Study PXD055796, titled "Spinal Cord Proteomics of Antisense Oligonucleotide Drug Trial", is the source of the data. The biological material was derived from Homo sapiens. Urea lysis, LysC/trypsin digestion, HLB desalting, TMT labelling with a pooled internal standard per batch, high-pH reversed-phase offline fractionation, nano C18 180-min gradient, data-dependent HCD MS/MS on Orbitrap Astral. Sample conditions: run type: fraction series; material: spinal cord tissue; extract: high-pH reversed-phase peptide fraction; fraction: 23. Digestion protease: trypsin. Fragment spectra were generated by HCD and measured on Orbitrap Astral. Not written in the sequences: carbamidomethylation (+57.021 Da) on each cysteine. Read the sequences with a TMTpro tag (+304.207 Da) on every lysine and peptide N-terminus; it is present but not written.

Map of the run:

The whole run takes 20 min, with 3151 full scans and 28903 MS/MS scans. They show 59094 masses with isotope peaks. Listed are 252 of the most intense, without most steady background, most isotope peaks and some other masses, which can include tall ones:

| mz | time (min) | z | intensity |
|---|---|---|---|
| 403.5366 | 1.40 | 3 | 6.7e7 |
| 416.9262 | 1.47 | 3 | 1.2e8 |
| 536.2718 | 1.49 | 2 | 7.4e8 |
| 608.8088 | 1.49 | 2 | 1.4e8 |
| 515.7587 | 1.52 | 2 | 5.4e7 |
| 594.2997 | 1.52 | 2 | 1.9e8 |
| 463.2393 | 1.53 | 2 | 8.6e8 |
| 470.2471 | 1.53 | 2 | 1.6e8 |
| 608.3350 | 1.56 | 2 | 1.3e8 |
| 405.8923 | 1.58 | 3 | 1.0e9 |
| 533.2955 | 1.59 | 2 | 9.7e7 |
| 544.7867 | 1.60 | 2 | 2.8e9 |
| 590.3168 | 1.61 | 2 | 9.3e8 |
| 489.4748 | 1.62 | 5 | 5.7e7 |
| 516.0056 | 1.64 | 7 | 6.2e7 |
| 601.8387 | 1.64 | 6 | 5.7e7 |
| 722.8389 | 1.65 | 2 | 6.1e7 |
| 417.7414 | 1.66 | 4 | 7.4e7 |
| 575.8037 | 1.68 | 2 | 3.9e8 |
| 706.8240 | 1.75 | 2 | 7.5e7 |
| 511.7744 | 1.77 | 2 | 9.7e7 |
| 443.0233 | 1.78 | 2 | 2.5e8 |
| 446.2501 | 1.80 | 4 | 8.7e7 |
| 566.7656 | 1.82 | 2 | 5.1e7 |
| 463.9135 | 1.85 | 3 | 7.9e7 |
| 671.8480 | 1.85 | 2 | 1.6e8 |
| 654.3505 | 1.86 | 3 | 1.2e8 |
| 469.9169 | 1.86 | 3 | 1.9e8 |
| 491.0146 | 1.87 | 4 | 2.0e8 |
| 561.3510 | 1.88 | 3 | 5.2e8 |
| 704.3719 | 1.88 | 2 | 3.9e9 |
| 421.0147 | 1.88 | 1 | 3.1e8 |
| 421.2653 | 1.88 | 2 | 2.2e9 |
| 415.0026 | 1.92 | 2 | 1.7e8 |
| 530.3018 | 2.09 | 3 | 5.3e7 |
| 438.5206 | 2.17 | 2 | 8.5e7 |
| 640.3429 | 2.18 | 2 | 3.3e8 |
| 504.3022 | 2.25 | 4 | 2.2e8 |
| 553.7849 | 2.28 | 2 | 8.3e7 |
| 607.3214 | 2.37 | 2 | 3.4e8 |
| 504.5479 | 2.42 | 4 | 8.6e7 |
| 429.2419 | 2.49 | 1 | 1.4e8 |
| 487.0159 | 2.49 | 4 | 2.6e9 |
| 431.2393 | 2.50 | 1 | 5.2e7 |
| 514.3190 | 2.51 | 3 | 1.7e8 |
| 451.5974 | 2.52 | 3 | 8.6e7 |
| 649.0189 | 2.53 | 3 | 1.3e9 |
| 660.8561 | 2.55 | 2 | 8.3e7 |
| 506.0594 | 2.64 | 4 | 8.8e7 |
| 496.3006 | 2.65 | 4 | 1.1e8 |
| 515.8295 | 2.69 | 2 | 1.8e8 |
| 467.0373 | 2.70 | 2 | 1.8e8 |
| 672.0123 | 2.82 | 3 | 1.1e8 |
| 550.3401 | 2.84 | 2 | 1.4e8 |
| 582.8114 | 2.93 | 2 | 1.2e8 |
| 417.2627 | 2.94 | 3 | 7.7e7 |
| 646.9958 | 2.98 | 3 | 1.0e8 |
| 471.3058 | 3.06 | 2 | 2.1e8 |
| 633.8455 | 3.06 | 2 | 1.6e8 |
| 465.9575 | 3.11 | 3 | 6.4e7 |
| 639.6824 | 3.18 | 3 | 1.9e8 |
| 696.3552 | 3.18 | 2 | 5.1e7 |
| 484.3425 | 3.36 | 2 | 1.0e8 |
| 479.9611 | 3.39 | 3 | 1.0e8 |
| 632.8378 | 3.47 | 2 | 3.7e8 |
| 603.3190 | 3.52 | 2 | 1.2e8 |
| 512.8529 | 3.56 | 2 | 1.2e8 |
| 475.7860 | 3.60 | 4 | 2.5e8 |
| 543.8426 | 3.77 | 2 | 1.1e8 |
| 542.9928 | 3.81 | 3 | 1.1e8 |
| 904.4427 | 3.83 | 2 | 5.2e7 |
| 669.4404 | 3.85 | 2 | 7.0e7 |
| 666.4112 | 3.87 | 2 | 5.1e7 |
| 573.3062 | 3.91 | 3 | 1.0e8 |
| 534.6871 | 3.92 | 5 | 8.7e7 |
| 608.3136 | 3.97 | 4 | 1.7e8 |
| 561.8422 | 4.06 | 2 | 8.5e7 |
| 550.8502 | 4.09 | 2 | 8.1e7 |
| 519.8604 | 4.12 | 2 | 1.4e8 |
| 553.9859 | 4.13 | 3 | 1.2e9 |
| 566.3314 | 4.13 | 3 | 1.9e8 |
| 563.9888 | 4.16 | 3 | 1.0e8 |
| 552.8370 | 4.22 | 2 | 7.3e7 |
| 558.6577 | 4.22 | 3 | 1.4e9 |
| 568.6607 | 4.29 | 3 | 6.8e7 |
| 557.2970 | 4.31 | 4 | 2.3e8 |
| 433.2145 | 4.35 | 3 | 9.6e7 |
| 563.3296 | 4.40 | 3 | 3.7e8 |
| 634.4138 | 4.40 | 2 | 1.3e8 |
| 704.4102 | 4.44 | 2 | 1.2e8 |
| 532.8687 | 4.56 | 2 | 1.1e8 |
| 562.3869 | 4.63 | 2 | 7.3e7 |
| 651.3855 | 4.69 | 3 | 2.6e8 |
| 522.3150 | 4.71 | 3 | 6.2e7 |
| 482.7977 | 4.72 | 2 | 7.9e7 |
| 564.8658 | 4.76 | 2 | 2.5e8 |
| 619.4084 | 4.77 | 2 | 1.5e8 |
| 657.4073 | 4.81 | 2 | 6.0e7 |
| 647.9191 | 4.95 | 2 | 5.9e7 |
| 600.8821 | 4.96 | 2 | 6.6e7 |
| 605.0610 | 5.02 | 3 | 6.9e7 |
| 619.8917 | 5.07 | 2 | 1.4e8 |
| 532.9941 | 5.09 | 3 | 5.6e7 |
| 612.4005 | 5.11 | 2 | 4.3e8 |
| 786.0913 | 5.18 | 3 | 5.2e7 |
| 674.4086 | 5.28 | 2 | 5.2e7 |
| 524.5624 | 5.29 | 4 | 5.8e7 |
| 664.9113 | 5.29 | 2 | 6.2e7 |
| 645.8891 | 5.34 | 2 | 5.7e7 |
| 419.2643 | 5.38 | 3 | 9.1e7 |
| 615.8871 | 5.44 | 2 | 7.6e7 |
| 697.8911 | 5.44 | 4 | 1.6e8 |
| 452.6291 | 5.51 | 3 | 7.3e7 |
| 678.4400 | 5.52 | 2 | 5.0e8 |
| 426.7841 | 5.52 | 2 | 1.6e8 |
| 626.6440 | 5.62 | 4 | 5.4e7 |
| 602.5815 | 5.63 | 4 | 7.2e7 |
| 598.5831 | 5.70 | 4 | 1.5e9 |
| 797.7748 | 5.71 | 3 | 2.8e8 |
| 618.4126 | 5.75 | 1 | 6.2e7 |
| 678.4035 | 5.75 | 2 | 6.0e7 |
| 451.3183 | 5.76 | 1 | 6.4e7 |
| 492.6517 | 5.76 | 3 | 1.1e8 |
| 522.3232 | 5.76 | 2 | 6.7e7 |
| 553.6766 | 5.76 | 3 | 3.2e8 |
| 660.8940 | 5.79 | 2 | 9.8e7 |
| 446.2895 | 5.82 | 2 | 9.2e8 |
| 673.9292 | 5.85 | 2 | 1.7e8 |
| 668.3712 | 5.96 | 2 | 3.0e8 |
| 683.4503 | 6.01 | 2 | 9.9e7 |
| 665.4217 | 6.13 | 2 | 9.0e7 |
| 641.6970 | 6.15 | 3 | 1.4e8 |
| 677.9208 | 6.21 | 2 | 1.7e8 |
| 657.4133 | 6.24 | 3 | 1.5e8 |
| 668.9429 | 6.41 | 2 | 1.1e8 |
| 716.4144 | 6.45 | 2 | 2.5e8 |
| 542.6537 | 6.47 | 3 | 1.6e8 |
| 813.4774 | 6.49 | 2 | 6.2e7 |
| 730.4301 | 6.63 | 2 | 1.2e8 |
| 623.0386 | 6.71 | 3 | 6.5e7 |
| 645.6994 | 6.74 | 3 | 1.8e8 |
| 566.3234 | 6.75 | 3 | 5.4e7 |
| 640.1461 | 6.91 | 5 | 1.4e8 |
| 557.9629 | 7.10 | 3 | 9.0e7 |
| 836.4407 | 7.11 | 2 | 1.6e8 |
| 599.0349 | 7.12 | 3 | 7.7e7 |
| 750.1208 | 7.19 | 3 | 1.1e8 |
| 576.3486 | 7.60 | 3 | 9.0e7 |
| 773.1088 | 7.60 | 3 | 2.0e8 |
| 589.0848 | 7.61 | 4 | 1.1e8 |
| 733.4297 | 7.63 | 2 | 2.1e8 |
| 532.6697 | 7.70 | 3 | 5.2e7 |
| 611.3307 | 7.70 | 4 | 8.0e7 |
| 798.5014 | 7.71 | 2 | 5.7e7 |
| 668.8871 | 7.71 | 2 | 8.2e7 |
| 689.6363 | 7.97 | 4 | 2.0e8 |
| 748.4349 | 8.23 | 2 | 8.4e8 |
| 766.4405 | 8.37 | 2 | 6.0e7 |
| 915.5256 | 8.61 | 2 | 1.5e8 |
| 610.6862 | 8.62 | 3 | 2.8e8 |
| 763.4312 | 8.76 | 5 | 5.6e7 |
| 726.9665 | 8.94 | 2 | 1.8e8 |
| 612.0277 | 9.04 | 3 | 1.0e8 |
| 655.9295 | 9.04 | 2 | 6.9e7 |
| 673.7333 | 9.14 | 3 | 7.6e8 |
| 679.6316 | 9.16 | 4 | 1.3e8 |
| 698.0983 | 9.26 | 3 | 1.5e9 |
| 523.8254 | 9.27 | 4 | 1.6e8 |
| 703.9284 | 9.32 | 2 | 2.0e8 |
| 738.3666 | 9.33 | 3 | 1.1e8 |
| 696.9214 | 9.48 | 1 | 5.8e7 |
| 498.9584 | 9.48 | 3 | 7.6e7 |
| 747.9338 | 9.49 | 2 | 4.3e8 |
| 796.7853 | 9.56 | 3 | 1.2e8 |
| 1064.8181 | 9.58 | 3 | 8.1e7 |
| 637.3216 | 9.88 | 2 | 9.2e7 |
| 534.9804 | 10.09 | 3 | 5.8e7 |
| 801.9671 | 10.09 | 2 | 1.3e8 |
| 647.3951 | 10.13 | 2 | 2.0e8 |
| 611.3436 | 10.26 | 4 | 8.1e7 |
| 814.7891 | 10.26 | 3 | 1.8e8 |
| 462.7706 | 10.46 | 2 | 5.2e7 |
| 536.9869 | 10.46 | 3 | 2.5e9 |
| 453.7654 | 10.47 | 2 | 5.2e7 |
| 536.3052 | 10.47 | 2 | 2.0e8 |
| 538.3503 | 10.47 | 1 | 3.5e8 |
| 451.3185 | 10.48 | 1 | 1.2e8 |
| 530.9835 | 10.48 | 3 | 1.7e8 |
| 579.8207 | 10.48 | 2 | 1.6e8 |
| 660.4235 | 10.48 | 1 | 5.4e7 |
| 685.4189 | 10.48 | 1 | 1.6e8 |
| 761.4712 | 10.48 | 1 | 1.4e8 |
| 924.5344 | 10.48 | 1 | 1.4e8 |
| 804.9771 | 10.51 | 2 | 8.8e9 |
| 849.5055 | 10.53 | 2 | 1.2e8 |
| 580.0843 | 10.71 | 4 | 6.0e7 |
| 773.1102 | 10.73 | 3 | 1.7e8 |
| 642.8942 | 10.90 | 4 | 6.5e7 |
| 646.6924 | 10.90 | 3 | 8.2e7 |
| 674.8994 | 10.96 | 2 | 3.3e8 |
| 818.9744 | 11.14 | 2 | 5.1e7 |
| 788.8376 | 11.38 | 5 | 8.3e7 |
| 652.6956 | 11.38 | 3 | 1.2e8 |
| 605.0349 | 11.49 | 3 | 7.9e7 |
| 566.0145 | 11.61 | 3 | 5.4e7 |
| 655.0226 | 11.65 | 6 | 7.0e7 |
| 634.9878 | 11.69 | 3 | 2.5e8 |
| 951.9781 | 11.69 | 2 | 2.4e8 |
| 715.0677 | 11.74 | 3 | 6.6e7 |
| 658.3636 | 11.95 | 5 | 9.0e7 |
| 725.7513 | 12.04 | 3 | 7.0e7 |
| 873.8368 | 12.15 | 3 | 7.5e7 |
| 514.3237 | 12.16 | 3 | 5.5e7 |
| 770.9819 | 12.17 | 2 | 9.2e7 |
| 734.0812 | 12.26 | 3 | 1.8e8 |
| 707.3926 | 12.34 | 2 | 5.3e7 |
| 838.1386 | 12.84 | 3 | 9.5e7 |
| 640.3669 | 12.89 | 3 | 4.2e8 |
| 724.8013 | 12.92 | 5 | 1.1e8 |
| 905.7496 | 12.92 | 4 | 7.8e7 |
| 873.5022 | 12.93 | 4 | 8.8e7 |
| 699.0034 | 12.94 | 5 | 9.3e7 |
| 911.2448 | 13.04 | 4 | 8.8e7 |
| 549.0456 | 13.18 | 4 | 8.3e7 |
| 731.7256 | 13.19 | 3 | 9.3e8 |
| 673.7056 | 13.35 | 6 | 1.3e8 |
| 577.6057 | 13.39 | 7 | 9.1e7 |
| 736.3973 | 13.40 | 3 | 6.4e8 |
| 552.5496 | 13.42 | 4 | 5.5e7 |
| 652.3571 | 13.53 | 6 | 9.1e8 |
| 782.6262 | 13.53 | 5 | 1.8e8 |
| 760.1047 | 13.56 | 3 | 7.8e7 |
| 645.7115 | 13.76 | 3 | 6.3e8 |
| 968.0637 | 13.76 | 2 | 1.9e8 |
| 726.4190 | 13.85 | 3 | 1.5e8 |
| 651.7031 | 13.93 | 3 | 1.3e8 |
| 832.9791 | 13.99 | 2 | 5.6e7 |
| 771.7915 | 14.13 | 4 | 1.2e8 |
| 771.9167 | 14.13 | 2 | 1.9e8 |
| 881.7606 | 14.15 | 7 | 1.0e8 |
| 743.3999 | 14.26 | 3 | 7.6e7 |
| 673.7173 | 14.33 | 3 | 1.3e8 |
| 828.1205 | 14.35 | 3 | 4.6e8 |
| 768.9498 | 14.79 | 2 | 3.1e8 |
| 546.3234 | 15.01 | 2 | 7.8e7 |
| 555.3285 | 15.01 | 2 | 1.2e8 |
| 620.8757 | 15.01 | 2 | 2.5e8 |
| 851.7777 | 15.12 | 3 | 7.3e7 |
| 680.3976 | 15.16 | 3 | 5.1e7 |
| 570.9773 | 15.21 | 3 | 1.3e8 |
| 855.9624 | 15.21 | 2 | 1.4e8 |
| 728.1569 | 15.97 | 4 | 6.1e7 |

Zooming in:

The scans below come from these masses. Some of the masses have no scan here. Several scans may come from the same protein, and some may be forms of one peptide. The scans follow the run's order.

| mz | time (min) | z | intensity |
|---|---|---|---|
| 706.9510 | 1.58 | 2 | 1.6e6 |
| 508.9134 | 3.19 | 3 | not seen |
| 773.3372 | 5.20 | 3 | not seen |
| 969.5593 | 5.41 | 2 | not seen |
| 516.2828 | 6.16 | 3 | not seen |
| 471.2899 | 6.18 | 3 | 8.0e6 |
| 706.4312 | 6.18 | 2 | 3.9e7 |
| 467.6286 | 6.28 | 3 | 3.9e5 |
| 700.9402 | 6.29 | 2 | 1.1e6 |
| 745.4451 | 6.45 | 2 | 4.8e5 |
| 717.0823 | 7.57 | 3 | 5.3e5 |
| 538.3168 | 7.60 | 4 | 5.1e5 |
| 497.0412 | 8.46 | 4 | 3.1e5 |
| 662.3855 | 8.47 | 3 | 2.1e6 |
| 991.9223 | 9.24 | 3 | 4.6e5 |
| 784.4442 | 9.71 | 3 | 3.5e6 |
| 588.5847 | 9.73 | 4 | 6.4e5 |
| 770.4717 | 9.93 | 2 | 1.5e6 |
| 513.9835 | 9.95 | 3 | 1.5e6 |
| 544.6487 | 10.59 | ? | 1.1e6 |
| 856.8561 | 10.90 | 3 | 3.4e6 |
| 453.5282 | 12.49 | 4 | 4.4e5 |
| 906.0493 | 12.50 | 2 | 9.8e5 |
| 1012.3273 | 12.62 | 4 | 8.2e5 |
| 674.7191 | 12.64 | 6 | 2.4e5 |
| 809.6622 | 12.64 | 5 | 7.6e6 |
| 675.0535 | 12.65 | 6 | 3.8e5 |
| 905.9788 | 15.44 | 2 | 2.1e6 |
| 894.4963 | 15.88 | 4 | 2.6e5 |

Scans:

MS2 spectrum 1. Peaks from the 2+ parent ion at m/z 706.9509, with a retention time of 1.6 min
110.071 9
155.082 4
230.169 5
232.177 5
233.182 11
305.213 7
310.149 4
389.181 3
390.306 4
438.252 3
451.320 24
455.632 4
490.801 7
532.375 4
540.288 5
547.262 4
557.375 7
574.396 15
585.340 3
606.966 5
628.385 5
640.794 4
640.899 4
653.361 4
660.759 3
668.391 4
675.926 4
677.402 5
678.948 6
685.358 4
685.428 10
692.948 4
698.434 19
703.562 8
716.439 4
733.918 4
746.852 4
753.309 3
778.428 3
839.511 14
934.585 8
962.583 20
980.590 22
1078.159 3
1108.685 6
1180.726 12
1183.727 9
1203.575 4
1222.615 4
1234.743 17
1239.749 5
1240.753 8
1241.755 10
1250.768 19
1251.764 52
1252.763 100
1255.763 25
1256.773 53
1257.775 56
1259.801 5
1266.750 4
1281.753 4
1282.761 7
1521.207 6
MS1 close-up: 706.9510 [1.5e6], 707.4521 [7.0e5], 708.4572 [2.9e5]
Ranking:
1) LRPGPHK, probability 0.75
From: EMILIN-3 (EMILIN3, Q9NT22), if the peptide is right
Fragment matches: 110.07 (H immonium), 305.21 (whole tag), 390.31 (a1), 451.32 (y1), 557.38 (b2-NH3), 574.40 (b2), 685.43 (y3), 698.43 (p-NH3++), 839.51 (y5), 934.59 (a6), 962.58 (b6)

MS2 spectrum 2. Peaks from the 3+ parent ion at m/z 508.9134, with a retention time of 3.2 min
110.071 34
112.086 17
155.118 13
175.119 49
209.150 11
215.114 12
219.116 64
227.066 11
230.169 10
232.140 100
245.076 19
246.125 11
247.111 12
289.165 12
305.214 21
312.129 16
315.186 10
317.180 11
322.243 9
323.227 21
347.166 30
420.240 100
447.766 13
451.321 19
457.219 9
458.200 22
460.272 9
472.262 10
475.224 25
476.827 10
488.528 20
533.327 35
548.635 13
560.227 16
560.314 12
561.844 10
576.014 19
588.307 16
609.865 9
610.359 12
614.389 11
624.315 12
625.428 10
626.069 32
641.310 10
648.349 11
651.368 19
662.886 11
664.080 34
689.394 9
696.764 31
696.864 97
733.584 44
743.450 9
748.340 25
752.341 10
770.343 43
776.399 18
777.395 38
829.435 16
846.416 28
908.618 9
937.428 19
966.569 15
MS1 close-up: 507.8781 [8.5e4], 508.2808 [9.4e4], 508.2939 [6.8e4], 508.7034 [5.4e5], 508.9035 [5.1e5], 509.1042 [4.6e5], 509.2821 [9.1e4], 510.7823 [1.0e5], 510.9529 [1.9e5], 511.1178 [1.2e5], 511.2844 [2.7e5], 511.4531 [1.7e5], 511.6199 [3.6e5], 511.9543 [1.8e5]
Ranking:
1) DIDECLQN(deam)GR, probability 0.99
From: Fibrillin-1 (FBN1, P35555)
Fragment matches: 112.09 (R-NH3 immonium), 175.12 (y1), 215.11 (y2-NH3), 232.14 (y2), 305.21 (whole tag), 347.17 (y3), 420.24 (b1), 458.20 (y4-NH3), 475.22 (y4), 533.33 (b2), 588.31 (y5), 648.35 (b3), 748.34 (y6), 777.40 (b4), 937.43 (b5)

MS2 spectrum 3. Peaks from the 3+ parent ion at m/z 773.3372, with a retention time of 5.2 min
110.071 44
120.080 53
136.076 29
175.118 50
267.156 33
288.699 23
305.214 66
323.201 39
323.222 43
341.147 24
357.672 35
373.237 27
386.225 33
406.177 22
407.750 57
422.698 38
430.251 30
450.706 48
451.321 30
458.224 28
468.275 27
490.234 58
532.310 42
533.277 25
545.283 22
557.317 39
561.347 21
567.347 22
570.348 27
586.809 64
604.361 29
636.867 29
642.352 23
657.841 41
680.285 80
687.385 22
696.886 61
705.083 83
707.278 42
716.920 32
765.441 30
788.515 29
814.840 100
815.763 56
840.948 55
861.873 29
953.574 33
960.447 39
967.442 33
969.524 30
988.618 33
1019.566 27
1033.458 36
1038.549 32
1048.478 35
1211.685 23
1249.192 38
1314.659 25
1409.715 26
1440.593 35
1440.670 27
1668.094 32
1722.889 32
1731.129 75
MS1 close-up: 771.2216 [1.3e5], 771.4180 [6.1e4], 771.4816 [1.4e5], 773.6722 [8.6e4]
Ranking:
1) TNDDQTMCLDINECER, probability 0.90
From: Fibrillin-1 (FBN1, P35555)
Fragment matches: 175.12 (y1), 305.21 (whole tag), 707.28 (y5), 1048.48 (y8), 1440.59 (y11)

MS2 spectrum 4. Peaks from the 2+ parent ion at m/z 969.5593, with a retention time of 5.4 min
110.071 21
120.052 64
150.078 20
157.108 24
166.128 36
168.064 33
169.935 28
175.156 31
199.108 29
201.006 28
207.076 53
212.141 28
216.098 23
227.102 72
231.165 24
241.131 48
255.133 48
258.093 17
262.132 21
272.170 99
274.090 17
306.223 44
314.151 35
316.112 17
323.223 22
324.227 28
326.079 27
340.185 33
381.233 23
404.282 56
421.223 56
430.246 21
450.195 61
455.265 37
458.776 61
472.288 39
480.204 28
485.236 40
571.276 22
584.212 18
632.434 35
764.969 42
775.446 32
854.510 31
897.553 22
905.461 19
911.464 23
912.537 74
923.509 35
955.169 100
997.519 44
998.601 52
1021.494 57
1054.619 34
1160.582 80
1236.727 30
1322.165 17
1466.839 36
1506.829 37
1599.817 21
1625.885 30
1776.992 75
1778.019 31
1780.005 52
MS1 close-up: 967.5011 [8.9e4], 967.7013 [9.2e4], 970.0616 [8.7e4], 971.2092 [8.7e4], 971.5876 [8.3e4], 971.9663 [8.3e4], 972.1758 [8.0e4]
Ranking:
1) KCEPIVMTVPR, probability 0.98
From: Coronin-1B (CORO1B, Q9BR76)
Fragment matches: 157.11 (y1-H2O), 272.17 (y2), 455.27 (y4-NH3), 472.29 (y4), 775.45 (b8-H2O++), 897.55 (b2), 912.54 (y8), 998.60 (a3), 1236.73 (b5), 1466.84 (b7)

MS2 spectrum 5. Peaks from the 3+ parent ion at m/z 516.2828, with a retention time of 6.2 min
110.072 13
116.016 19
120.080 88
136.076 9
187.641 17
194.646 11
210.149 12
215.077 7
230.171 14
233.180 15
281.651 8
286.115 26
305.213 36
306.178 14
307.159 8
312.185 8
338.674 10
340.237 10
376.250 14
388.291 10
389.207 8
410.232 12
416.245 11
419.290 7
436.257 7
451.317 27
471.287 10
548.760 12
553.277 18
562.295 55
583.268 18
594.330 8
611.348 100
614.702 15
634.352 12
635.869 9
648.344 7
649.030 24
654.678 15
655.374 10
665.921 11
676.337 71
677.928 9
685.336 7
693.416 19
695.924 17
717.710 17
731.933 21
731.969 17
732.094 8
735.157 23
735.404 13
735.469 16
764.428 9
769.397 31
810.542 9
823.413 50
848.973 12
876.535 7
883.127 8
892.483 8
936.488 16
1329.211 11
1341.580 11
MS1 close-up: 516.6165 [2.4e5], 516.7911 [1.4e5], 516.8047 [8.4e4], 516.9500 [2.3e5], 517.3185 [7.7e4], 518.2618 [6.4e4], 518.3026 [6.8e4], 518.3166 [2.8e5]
Ranking:
1) PCNFICK, probability 0.95
From: Fibrillin-1 (FBN1, P35555)
Fragment matches: 120.08 (F immonium), 305.21 (whole tag), 306.18 (y2++), 436.26 (y4++), 451.32 (y1), 562.30 (b2), 611.35 (y2), 648.34 (a3), 676.34 (b3), 823.41 (b4), 936.49 (b5)

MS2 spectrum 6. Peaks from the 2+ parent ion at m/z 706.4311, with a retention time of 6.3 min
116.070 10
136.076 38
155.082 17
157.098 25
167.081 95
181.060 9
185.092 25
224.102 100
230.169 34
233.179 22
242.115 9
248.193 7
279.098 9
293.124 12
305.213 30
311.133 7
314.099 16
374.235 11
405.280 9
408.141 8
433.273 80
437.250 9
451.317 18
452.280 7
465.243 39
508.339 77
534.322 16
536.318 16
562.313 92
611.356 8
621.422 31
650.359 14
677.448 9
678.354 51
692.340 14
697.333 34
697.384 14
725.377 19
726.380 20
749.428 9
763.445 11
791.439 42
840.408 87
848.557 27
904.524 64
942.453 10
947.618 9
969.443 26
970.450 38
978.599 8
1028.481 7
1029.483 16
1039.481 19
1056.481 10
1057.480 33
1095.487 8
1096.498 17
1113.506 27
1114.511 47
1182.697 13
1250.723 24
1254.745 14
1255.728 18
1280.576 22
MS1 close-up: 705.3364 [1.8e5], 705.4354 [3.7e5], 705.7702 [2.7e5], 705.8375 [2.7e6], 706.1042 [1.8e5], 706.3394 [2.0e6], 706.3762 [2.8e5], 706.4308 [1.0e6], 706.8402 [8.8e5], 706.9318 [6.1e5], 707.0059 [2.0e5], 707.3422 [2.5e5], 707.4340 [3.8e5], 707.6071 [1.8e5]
Ranking:
1) CVNLIGK, probability 0.99
From: Fibrillin-1 (FBN1, P35555)
Fragment matches: 305.21 (whole tag), 437.25 (a1), 451.32 (y1), 465.24 (b1), 508.34 (y2), 536.32 (a2), 621.42 (y3), 650.36 (a3), 678.35 (b3), 763.45 (a4), 791.44 (b4), 848.56 (y5), 904.52 (b5), 947.62 (y6)

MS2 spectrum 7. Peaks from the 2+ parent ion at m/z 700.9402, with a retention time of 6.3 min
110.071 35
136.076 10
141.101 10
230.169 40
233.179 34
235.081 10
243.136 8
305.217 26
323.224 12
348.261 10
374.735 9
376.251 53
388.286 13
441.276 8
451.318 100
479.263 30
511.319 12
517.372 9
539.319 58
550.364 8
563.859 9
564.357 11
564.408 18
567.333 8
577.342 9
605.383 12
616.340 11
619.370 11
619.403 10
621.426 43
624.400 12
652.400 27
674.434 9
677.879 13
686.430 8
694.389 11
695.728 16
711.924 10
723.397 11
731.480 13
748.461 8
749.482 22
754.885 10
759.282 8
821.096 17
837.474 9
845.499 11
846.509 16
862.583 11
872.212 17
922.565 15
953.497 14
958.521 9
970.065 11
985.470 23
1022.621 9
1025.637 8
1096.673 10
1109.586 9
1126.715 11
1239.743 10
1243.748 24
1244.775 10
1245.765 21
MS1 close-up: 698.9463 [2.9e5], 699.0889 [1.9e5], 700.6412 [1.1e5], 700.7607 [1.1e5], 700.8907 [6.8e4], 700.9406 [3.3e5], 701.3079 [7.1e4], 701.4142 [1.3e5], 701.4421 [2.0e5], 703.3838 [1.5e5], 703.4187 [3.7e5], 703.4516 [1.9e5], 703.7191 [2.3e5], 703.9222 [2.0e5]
Ranking:
1) AYIQGLK, probability 0.99
From: All-trans-retinol 13,14-reductase (RETSAT, Q6NUM9)
Fragment matches: 136.08 (Y immonium), 305.22 (whole tag), 348.26 (a1), 376.25 (b1), 451.32 (y1), 511.32 (a2), 539.32 (b2), 564.41 (y2), 621.43 (y3), 624.40 (a3), 652.40 (b3), 749.48 (y4), 837.47 (b5), 862.58 (y5), 1025.64 (y6)

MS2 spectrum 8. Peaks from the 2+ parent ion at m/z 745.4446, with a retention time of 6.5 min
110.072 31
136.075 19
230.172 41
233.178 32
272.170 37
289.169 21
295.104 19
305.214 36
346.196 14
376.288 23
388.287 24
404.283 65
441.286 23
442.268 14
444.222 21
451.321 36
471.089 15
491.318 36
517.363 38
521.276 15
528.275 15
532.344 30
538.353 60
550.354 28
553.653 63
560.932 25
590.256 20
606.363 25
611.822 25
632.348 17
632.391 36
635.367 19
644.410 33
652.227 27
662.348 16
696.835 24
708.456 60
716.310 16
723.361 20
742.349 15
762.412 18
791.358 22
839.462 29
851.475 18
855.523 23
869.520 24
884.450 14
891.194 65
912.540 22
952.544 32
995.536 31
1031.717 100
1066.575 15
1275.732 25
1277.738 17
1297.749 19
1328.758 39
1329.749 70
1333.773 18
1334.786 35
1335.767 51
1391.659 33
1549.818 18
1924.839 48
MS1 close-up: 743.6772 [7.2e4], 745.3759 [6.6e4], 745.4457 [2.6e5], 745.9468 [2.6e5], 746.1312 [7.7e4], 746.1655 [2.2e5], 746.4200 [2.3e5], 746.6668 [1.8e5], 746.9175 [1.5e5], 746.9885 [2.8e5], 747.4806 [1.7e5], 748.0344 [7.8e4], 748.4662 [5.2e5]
Ranking:
1) VSSGFGLSK, probability 0.99
From: WD repeat and FYVE domain-containing protein 3 (WDFY3, Q8IZQ1)
Fragment matches: 305.21 (whole tag), 376.29 (a1), 404.28 (b1), 451.32 (y1), 491.32 (b2), 538.35 (y2), 550.35 (a3), 635.37 (b4), 708.46 (y4), 839.46 (b6), 855.52 (y5), 912.54 (y6), 952.54 (b7)

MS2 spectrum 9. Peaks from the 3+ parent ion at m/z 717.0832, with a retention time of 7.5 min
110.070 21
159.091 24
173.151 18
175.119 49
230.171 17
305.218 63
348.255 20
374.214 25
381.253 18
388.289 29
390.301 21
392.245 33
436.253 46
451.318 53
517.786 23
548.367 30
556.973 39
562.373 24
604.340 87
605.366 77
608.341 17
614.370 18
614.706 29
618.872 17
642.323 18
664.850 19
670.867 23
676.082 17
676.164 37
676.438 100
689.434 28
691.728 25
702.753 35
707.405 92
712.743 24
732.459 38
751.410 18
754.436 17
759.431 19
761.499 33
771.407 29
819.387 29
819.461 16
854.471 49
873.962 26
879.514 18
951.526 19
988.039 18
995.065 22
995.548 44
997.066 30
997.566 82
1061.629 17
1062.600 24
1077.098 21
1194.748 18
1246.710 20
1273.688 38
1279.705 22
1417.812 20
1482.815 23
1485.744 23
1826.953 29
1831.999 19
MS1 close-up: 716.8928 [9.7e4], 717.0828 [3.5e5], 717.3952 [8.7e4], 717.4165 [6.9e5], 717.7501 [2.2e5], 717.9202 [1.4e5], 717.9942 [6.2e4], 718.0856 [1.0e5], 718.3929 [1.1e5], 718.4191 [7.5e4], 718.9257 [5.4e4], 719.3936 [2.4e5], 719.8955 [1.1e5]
Ranking:
1) SIINGNWAIDRPGK, probability 0.90
From: Thrombospondin type-1 domain-containing protein 4 (THSD4, Q6ZMP0)
Fragment matches: 159.09 (W immonium), 305.22 (whole tag), 381.25 (y4++), 392.25 (b1), 451.32 (y1), 732.46 (b4), 761.50 (y4), 879.51 (y13++), 1246.71 (y8), 1417.81 (y10)

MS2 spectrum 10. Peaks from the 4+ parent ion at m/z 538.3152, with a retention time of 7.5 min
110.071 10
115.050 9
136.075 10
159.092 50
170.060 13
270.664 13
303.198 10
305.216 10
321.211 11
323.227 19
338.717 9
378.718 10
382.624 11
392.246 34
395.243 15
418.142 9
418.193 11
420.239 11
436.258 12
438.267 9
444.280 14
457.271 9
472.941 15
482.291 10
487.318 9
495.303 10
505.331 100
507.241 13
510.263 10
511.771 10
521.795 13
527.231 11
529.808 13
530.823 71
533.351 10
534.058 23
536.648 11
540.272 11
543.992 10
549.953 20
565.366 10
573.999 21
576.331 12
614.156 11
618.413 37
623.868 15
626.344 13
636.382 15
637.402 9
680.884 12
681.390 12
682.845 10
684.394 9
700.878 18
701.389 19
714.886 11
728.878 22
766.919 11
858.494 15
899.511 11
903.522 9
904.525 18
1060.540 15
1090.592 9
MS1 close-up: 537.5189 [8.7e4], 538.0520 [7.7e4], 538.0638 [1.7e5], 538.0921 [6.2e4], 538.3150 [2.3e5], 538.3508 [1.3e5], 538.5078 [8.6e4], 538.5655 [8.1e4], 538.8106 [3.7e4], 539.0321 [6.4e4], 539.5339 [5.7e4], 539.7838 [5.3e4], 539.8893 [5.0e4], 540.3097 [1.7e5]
Ranking:
1) SIINGNWAIDRPGK via the M+1 peak, probability 0.99
From: Thrombospondin type-1 domain-containing protein 4 (THSD4, Q6ZMP0)
Fragment matches: 159.09 (W immonium), 303.20 (y3++), 305.22 (whole tag), 392.25 (b1), 487.32 (b2-H2O), 495.30 (y6++), 505.33 (b2), 530.82 (y7++), 618.41 (b3), 623.87 (y8++), 680.88 (y9++), 681.39 (y9++ isotope), 700.88 (y10-NH3++), 903.52 (b6), 904.53 (b6 isotope)

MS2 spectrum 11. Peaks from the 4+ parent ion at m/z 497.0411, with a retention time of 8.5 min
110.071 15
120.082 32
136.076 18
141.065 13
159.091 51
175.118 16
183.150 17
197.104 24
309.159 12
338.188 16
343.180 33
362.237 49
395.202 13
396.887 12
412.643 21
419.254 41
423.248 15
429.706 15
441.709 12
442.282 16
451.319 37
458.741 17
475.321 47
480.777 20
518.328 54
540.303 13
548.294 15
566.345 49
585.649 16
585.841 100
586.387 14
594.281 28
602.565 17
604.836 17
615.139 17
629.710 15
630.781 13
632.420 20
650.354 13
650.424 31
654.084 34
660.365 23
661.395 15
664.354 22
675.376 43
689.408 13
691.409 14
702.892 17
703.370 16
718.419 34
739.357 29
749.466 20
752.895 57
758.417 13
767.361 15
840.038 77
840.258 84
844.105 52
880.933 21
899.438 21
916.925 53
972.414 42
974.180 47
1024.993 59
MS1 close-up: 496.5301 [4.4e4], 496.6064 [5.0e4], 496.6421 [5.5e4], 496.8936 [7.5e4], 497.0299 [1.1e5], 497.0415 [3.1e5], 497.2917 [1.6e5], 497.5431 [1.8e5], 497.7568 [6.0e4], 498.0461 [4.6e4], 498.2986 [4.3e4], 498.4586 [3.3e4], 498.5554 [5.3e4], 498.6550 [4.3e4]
Ranking:
1) GLWGPPIGSHLDK, probability 0.99
From: WD repeat and FYVE domain-containing protein 3 (WDFY3, Q8IZQ1)
Fragment matches: 110.07 (H immonium), 159.09 (W immonium), 362.24 (b1), 395.20 (IGSH internal), 423.25 (y9+++), 451.32 (y1), 475.32 (b2), 480.78 (y6++), 566.35 (y2), 585.84 (y8++), 661.40 (b3), 718.42 (b4)

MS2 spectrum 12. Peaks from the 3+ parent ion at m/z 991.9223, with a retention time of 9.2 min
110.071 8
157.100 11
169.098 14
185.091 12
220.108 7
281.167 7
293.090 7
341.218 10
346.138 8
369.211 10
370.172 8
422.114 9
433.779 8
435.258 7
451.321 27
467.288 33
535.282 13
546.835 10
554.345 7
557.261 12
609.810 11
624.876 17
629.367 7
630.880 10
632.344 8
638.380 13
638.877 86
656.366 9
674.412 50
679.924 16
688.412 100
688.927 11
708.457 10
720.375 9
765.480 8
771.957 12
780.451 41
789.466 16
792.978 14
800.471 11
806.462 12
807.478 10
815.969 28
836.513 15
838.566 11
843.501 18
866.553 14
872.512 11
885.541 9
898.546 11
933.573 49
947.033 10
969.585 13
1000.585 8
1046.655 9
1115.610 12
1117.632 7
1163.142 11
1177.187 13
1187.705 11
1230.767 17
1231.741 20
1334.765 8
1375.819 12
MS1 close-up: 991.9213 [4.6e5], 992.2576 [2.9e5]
Ranking:
1) EKPQANVPSALPSLPAGSGLK, probability 0.99
From: Craniofacial development protein 1 (CFDP1, Q9UEE9)
Fragment matches: 169.10 (PA internal), 185.09 (PS internal), 369.21 (PSAL internal), 370.17 (PAGSG internal), 433.78 (b2++), 451.32 (y1), 467.29 (y7++), 638.88 (b6++), 688.41 (b7++), 708.46 (y4), 765.48 (y5), 780.45 (b9++), 815.97 (b10++), 836.51 (y6), 838.57 (a2), 866.55 (b2), 872.51 (b11++), 933.57 (y7), 1046.66 (y8), 1177.19 (b18++), 1375.82 (b7)

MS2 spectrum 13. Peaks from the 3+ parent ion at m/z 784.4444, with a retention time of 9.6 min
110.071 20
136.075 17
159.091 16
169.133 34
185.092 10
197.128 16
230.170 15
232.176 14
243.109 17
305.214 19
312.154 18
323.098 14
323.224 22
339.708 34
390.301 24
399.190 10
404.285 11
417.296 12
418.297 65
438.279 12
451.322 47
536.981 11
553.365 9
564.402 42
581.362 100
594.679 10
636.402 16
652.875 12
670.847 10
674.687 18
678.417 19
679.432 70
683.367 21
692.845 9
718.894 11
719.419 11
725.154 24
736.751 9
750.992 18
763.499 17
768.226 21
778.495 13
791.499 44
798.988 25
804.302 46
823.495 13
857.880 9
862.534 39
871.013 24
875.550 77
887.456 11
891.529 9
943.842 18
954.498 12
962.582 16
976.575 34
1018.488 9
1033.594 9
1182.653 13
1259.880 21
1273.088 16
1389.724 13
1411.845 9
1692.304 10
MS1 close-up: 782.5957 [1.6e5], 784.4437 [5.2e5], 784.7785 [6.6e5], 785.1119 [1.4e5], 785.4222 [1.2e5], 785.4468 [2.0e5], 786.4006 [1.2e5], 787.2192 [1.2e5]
Ranking:
1) LYPIANGNNQSPVDIK, probability 0.99
From: Carbonic anhydrase 1 (CA1, P00915)
Fragment matches: 136.08 (Y immonium), 169.13 (PV-CO internal), 185.09 (SP internal), 197.13 (PV internal), 243.11 (NQ internal), 305.21 (whole tag), 312.15 (PVD internal), 390.30 (a1), 399.19 (SPVD internal), 418.30 (b1), 438.28 (y5++), 451.32 (y1), 553.37 (a2), 564.40 (y2), 581.36 (b2), 678.42 (b3), 679.43 (y3), 763.50 (a4), 778.50 (y4), 791.50 (b4), 862.53 (b5), 875.55 (y5), 962.58 (y6), 976.58 (b6), 1033.59 (b7), 1389.72 (b10)

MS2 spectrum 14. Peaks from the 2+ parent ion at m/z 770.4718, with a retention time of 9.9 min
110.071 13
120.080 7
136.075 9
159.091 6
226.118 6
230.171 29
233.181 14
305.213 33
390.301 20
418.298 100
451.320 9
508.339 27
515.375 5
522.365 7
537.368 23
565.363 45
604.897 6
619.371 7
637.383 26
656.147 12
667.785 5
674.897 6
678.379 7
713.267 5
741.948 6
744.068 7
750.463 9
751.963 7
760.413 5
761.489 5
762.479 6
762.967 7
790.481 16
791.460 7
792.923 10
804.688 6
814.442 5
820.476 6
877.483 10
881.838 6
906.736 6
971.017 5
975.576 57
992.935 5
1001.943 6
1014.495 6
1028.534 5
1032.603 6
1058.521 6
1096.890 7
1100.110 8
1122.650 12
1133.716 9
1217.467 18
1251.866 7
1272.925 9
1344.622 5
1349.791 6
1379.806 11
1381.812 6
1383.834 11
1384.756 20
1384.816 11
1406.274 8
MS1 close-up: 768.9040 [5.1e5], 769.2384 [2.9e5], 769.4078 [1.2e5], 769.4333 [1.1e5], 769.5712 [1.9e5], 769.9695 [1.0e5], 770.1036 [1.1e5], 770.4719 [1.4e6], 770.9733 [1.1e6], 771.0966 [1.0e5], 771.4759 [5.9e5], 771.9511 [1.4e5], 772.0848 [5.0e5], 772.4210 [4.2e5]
Ranking:
1) LFPQLEGK, probability 0.99
From: All-trans-retinol 13,14-reductase (RETSAT, Q6NUM9)
Fragment matches: 120.08 (F immonium), 226.12 (PQ internal), 305.21 (whole tag), 390.30 (a1), 418.30 (b1), 451.32 (y1), 508.34 (y2), 537.37 (a2), 565.36 (b2), 619.37 (y3-H2O), 637.38 (y3), 750.46 (y4), 762.48 (a4), 790.48 (b4), 975.58 (y6), 1032.60 (b6), 1122.65 (y7)

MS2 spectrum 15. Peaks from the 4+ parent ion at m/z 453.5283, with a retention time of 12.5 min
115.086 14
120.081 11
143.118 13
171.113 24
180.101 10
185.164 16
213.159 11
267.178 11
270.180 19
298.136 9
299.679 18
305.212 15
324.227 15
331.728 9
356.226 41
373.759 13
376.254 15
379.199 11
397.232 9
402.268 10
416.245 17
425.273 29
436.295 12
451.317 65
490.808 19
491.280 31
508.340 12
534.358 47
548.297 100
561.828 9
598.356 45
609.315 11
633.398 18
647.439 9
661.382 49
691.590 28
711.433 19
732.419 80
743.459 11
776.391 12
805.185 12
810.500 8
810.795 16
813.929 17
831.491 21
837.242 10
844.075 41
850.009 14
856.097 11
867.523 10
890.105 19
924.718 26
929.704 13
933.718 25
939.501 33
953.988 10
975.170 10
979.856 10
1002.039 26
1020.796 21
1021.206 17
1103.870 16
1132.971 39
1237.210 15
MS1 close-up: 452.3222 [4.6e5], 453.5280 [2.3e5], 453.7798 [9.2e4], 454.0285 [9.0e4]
Ranking:
1) ADGLAVIGVLM(ox)K, probability 0.99
From: Carbonic anhydrase 1 (CA1, P00915)
Fragment matches: 270.18 (VIG internal), 299.68 (y2++), 305.21 (whole tag), 356.23 (y3++), 376.25 (b1), 451.32 (y1), 490.81 (y6++), 491.28 (b2), 534.36 (y2-CH4SO), 548.30 (b3), 598.36 (y2), 647.44 (y3-CH4SO), 661.38 (b4), 711.43 (y3), 732.42 (b5), 810.50 (y4), 831.49 (b6), 867.52 (y5)

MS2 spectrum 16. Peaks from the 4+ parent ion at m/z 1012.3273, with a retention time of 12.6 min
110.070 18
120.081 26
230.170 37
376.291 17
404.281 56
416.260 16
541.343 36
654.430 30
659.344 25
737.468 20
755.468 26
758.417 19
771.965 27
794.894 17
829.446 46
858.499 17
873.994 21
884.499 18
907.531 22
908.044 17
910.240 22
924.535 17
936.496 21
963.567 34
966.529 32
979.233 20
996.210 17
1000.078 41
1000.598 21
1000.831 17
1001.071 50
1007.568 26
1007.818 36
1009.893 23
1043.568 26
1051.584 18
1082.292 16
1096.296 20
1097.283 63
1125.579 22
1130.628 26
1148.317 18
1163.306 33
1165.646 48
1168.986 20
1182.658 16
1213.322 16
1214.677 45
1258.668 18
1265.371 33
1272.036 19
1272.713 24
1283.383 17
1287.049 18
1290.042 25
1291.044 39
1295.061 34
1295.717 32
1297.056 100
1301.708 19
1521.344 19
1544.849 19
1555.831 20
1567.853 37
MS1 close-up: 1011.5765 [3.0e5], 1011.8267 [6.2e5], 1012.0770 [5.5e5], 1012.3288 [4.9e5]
Ranking:
1) VHLTPEEKTAVNALWGKVNVDAVGGEALGR via the M+3 peak, probability 0.90
From: Hemoglobin subunit delta (HBD, P02042) (or a close relative)
Fragment matches: 110.07 (H immonium), 376.29 (a1), 404.28 (b1), 416.26 (y4), 541.34 (b2), 654.43 (b3), 659.34 (y7), 737.47 (b4-H2O), 755.47 (b4), 758.42 (y8), 771.97 (b8++), 829.45 (y9), 907.53 (b11++), 963.57 (b6-H2O), 966.53 (y16++), 1000.08 (b13++), 1043.57 (y11), 1130.63 (y27+++)

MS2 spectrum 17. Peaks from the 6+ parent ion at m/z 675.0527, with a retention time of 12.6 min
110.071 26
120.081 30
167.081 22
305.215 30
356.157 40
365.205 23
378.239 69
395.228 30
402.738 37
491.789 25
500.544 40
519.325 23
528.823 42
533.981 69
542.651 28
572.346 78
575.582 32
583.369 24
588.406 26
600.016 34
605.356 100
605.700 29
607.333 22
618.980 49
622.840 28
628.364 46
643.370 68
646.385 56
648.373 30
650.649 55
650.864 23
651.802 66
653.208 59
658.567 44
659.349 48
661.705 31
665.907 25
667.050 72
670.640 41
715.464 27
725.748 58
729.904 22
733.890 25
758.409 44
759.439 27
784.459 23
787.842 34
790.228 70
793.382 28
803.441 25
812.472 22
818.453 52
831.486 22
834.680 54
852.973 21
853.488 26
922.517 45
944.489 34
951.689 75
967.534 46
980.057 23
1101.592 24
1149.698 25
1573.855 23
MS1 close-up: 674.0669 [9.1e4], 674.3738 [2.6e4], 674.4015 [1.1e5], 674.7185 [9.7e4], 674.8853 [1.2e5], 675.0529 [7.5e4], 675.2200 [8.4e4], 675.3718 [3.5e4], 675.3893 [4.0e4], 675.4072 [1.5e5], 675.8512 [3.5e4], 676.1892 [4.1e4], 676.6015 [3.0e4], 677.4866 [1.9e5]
Ranking:
1) VHLTPEEKTAVNALWGKVNVDAVGGEALGR via the M+2 peak, probability 0.40
From: Hemoglobin subunit delta (HBD, P02042) (or a close relative), if the peptide is right
Fragment matches: 110.07 (H immonium), 305.22 (whole tag), 378.24 (b4++), 572.35 (b10+++), 605.36 (b11+++), 643.37 (b12+++), 659.35 (y7), 667.05 (b13+++), 758.41 (y8), 944.49 (y10)

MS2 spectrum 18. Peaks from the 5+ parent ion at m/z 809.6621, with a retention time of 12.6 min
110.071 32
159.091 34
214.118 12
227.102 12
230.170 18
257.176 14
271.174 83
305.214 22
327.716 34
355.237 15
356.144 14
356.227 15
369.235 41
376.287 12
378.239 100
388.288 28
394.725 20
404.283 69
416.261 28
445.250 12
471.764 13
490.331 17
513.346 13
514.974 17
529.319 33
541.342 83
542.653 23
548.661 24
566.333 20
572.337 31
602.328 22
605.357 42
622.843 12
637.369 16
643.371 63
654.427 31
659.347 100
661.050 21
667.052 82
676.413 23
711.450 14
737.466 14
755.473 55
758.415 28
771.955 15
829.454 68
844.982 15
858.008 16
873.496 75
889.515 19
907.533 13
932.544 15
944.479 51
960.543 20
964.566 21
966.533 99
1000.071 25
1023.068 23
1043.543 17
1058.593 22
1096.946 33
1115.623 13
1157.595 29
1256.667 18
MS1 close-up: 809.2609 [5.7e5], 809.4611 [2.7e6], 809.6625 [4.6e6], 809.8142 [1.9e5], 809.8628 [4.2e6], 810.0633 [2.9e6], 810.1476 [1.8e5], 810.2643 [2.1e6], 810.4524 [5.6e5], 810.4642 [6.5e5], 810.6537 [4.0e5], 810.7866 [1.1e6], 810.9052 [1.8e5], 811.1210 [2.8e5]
Ranking:
1) VHLTPEEKTAVNALWGKVNVDAVGGEALGR via the M+1 peak, probability 0.99
From: Hemoglobin subunit delta (HBD, P02042) (or a close relative)
Fragment matches: 110.07 (H immonium), 159.09 (W immonium), 214.12 (VN internal), 227.10 (PE internal), 271.17 (b2++), 305.21 (whole tag), 327.72 (b3++), 356.14 (PEE internal), 369.24 (b4-H2O++), 376.29 (a1), 378.24 (b4++), 404.28 (b1), 416.26 (y4), 490.33 (GK internal), 513.35 (a2), 514.97 (b8+++), 541.34 (b2), 548.66 (b9+++), 572.34 (b10+++), 602.33 (y6), 605.36 (b11+++), 643.37 (b12+++), 654.43 (b3), 659.35 (y7), 667.05 (b13+++), 676.41 (WGK internal), 737.47 (b4-H2O), 755.47 (b4), 758.42 (y8), 771.96 (b8++), 829.45 (y9), 844.98 (y14++), 858.01 (b10++), 873.50 (y15++), 907.53 (b11++), 944.48 (y10), 964.57 (b12++), 966.53 (y16++), 1000.07 (b13++), 1023.07 (y17++), 1043.54 (y11), 1058.59 (y18++), 1096.95 (y26+++), 1115.62 (y19++), 1157.60 (y12), 1256.67 (y13)

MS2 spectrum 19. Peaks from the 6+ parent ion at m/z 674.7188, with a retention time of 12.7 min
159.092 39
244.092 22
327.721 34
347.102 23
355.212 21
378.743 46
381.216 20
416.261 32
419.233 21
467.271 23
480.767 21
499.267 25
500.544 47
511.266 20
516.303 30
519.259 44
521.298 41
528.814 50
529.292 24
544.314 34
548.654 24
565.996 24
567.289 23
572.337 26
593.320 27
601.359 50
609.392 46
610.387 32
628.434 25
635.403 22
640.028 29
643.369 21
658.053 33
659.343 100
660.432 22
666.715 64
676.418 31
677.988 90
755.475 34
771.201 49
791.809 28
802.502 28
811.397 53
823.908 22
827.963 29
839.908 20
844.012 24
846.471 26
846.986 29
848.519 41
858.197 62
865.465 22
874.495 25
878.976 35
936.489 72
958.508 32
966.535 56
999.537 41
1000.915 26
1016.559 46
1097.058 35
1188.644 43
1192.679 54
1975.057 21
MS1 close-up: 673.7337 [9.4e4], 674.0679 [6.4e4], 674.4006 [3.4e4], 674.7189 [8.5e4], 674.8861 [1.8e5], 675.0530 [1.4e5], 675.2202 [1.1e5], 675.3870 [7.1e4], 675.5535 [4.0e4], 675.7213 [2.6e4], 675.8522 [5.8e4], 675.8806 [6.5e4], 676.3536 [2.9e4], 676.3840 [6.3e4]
Ranking:
1) VHLTPEEKTAVNALWGKVNVDAVGGEALGR, probability 0.90
From: Hemoglobin subunit delta (HBD, P02042) (or a close relative)
Fragment matches: 159.09 (W immonium), 327.72 (b3++), 416.26 (y4), 548.65 (b9+++), 572.34 (b10+++), 643.37 (b12+++), 659.34 (y7), 755.48 (b4), 966.54 (y16++), 1000.92 (b19+++)

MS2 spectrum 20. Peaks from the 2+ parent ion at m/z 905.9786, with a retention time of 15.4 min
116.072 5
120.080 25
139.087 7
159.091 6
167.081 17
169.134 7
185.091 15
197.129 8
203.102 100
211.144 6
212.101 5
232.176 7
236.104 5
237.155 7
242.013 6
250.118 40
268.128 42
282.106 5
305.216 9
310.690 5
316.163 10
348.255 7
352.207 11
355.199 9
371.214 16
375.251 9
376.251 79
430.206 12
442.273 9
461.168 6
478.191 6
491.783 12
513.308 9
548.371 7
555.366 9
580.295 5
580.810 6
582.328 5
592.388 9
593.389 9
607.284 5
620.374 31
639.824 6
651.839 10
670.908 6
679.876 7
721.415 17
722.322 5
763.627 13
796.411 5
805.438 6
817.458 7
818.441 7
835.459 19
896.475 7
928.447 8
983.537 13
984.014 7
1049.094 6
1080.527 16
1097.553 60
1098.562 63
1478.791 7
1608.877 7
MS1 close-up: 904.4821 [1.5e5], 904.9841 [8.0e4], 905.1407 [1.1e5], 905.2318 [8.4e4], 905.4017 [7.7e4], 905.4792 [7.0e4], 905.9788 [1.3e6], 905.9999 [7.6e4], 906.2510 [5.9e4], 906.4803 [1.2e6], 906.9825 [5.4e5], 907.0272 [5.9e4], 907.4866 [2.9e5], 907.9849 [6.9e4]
Ranking:
1) APFTNFDPSTLLPS, probability 0.75
From: Carbonic anhydrase 1 (CA1, P00915), if the peptide is right
Fragment matches: 120.08 (F immonium), 185.09 (y2-H2O), 203.10 (y2), 211.14 (LP internal), 305.22 (whole tag), 348.26 (a1), 376.25 (b1), 478.19 (TNFD internal), 607.28 (PFTNF internal), 620.37 (b3), 721.42 (b4), 817.46 (b5-H2O), 818.44 (b5-NH3), 835.46 (b5), 1080.53 (b7-NH3), 1097.55 (b7), 1098.56 (b7 isotope), 1608.88 (b12)

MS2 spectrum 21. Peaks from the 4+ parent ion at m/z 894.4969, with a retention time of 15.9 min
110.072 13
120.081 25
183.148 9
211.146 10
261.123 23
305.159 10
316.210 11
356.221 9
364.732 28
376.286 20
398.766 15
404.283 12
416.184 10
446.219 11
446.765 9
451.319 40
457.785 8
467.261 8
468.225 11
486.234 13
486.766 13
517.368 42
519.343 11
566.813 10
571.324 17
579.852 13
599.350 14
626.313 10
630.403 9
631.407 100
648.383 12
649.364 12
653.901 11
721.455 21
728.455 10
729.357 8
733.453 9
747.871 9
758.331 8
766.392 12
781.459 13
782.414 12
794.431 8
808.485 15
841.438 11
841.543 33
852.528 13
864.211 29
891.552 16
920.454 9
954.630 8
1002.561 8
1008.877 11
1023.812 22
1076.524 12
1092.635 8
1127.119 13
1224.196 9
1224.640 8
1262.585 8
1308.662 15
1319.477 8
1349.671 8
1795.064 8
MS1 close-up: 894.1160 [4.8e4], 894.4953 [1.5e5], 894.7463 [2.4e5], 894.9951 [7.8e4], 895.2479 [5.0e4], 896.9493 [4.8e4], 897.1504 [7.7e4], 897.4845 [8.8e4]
Ranking:
1) VLNPLLPYGPALIEHCLLEN(deam)GFSGNVK via the M+1 peak, probability 0.80
2) VLNPLLPYGPALIEHCLLENGFSGNVK via the M+2 peak, probability 0.05
From: Ribosome quality control complex subunit NEMF (NEMF, O60524)
Fragment matches, assuming the first: 110.07 (H immonium), 120.08 (F immonium), 356.22 (LIE internal), 376.29 (a1), 404.28 (b1), 451.32 (y1), 486.23 (PYGPA internal), 517.37 (b2), 631.41 (b3), 721.46 (y4), 728.46 (b4), 808.49 (y5), 841.54 (b5), 954.63 (b6), 1224.20 (b19++), 1795.06 (b14)

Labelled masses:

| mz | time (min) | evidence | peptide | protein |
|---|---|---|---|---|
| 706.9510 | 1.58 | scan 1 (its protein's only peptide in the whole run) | LRPGPHK (uncertain) | EMILIN3, if the peptide is right (rests on one peptide) |
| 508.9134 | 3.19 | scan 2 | DIDECLQN(deam)GR | FBN1 |
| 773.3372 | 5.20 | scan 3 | TNDDQTMCLDINECER | FBN1 |
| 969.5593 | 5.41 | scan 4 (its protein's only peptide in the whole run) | KCEPIVMTVPR | CORO1B (rests on one peptide) |
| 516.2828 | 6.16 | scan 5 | PCNFICK | FBN1 |
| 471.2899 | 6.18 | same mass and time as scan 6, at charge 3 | CVNLIGK | FBN1 |
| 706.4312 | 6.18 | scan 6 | CVNLIGK | FBN1 |
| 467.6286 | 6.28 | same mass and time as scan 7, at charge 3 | AYIQGLK | RETSAT |
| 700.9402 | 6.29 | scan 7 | AYIQGLK | RETSAT |
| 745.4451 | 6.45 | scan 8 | VSSGFGLSK | WDFY3 |
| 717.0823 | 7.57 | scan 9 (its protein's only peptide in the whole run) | SIINGNWAIDRPGK | THSD4 (rests on one peptide) |
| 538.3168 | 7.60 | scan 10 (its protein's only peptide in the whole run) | SIINGNWAIDRPGK via the M+1 peak | THSD4 (rests on one peptide) |
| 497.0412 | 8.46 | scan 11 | GLWGPPIGSHLDK | WDFY3 |
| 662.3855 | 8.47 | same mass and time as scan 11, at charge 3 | GLWGPPIGSHLDK | WDFY3 |
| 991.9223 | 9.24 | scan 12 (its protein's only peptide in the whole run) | EKPQANVPSALPSLPAGSGLK | CFDP1 (rests on one peptide) |
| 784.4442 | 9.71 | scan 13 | LYPIANGNNQSPVDIK | CA1 |
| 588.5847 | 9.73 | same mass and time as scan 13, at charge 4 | LYPIANGNNQSPVDIK | CA1 |
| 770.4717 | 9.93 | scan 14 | LFPQLEGK | RETSAT |
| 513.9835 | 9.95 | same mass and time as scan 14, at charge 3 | LFPQLEGK | RETSAT |
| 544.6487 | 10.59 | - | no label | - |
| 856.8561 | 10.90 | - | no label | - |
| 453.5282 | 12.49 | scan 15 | ADGLAVIGVLM(ox)K | CA1 |
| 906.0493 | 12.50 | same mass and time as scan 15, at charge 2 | ADGLAVIGVLM(ox)K | CA1 |
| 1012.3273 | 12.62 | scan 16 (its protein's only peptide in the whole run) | VHLTPEEKTAVNALWGKVNVDAVGGEALGR via the M+3 peak | HBD (or a close relative) (rests on one peptide) |
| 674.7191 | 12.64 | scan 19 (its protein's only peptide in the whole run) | VHLTPEEKTAVNALWGKVNVDAVGGEALGR | HBD (or a close relative) (rests on one peptide) |
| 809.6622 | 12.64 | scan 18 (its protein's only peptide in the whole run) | VHLTPEEKTAVNALWGKVNVDAVGGEALGR via the M+1 peak | HBD (or a close relative) (rests on one peptide) |
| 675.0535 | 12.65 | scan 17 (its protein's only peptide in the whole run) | VHLTPEEKTAVNALWGKVNVDAVGGEALGR via the M+2 peak (only a guess) | HBD (or a close relative), if the peptide is right (rests on one peptide) |
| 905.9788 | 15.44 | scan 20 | APFTNFDPSTLLPS (uncertain) | CA1, if the peptide is right |
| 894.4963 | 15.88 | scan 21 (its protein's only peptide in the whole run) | VLNPLLPYGPALIEHCLLEN(deam)GFSGNVK via the M+1 peak (uncertain) | NEMF (rests on one peptide) |

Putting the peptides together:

- Scans 2, 3, 5 and 6: 4 peptides of Fibrillin-1 (FBN1, P35555). These scans cover residues 530-539, 1171-1177, 1882-1897 and 2454-2460 of its 2871 residues.
- Scans 7 and 14: 2 peptides of All-trans-retinol 13,14-reductase (RETSAT, Q6NUM9). These scans cover residues 175-181 and 504-511 of its 610 residues.
- Scans 8 and 11: 2 peptides of WD repeat and FYVE domain-containing protein 3 (WDFY3, Q8IZQ1). These scans cover residues 2276-2284 and 2356-2368 of its 3526 residues.
- Scans 13 and 15: 2 peptides of Carbonic anhydrase 1 (CA1, P00915). These scans cover residues 20-35 and 139-150 of its 261 residues. Scan 20 may belong here too.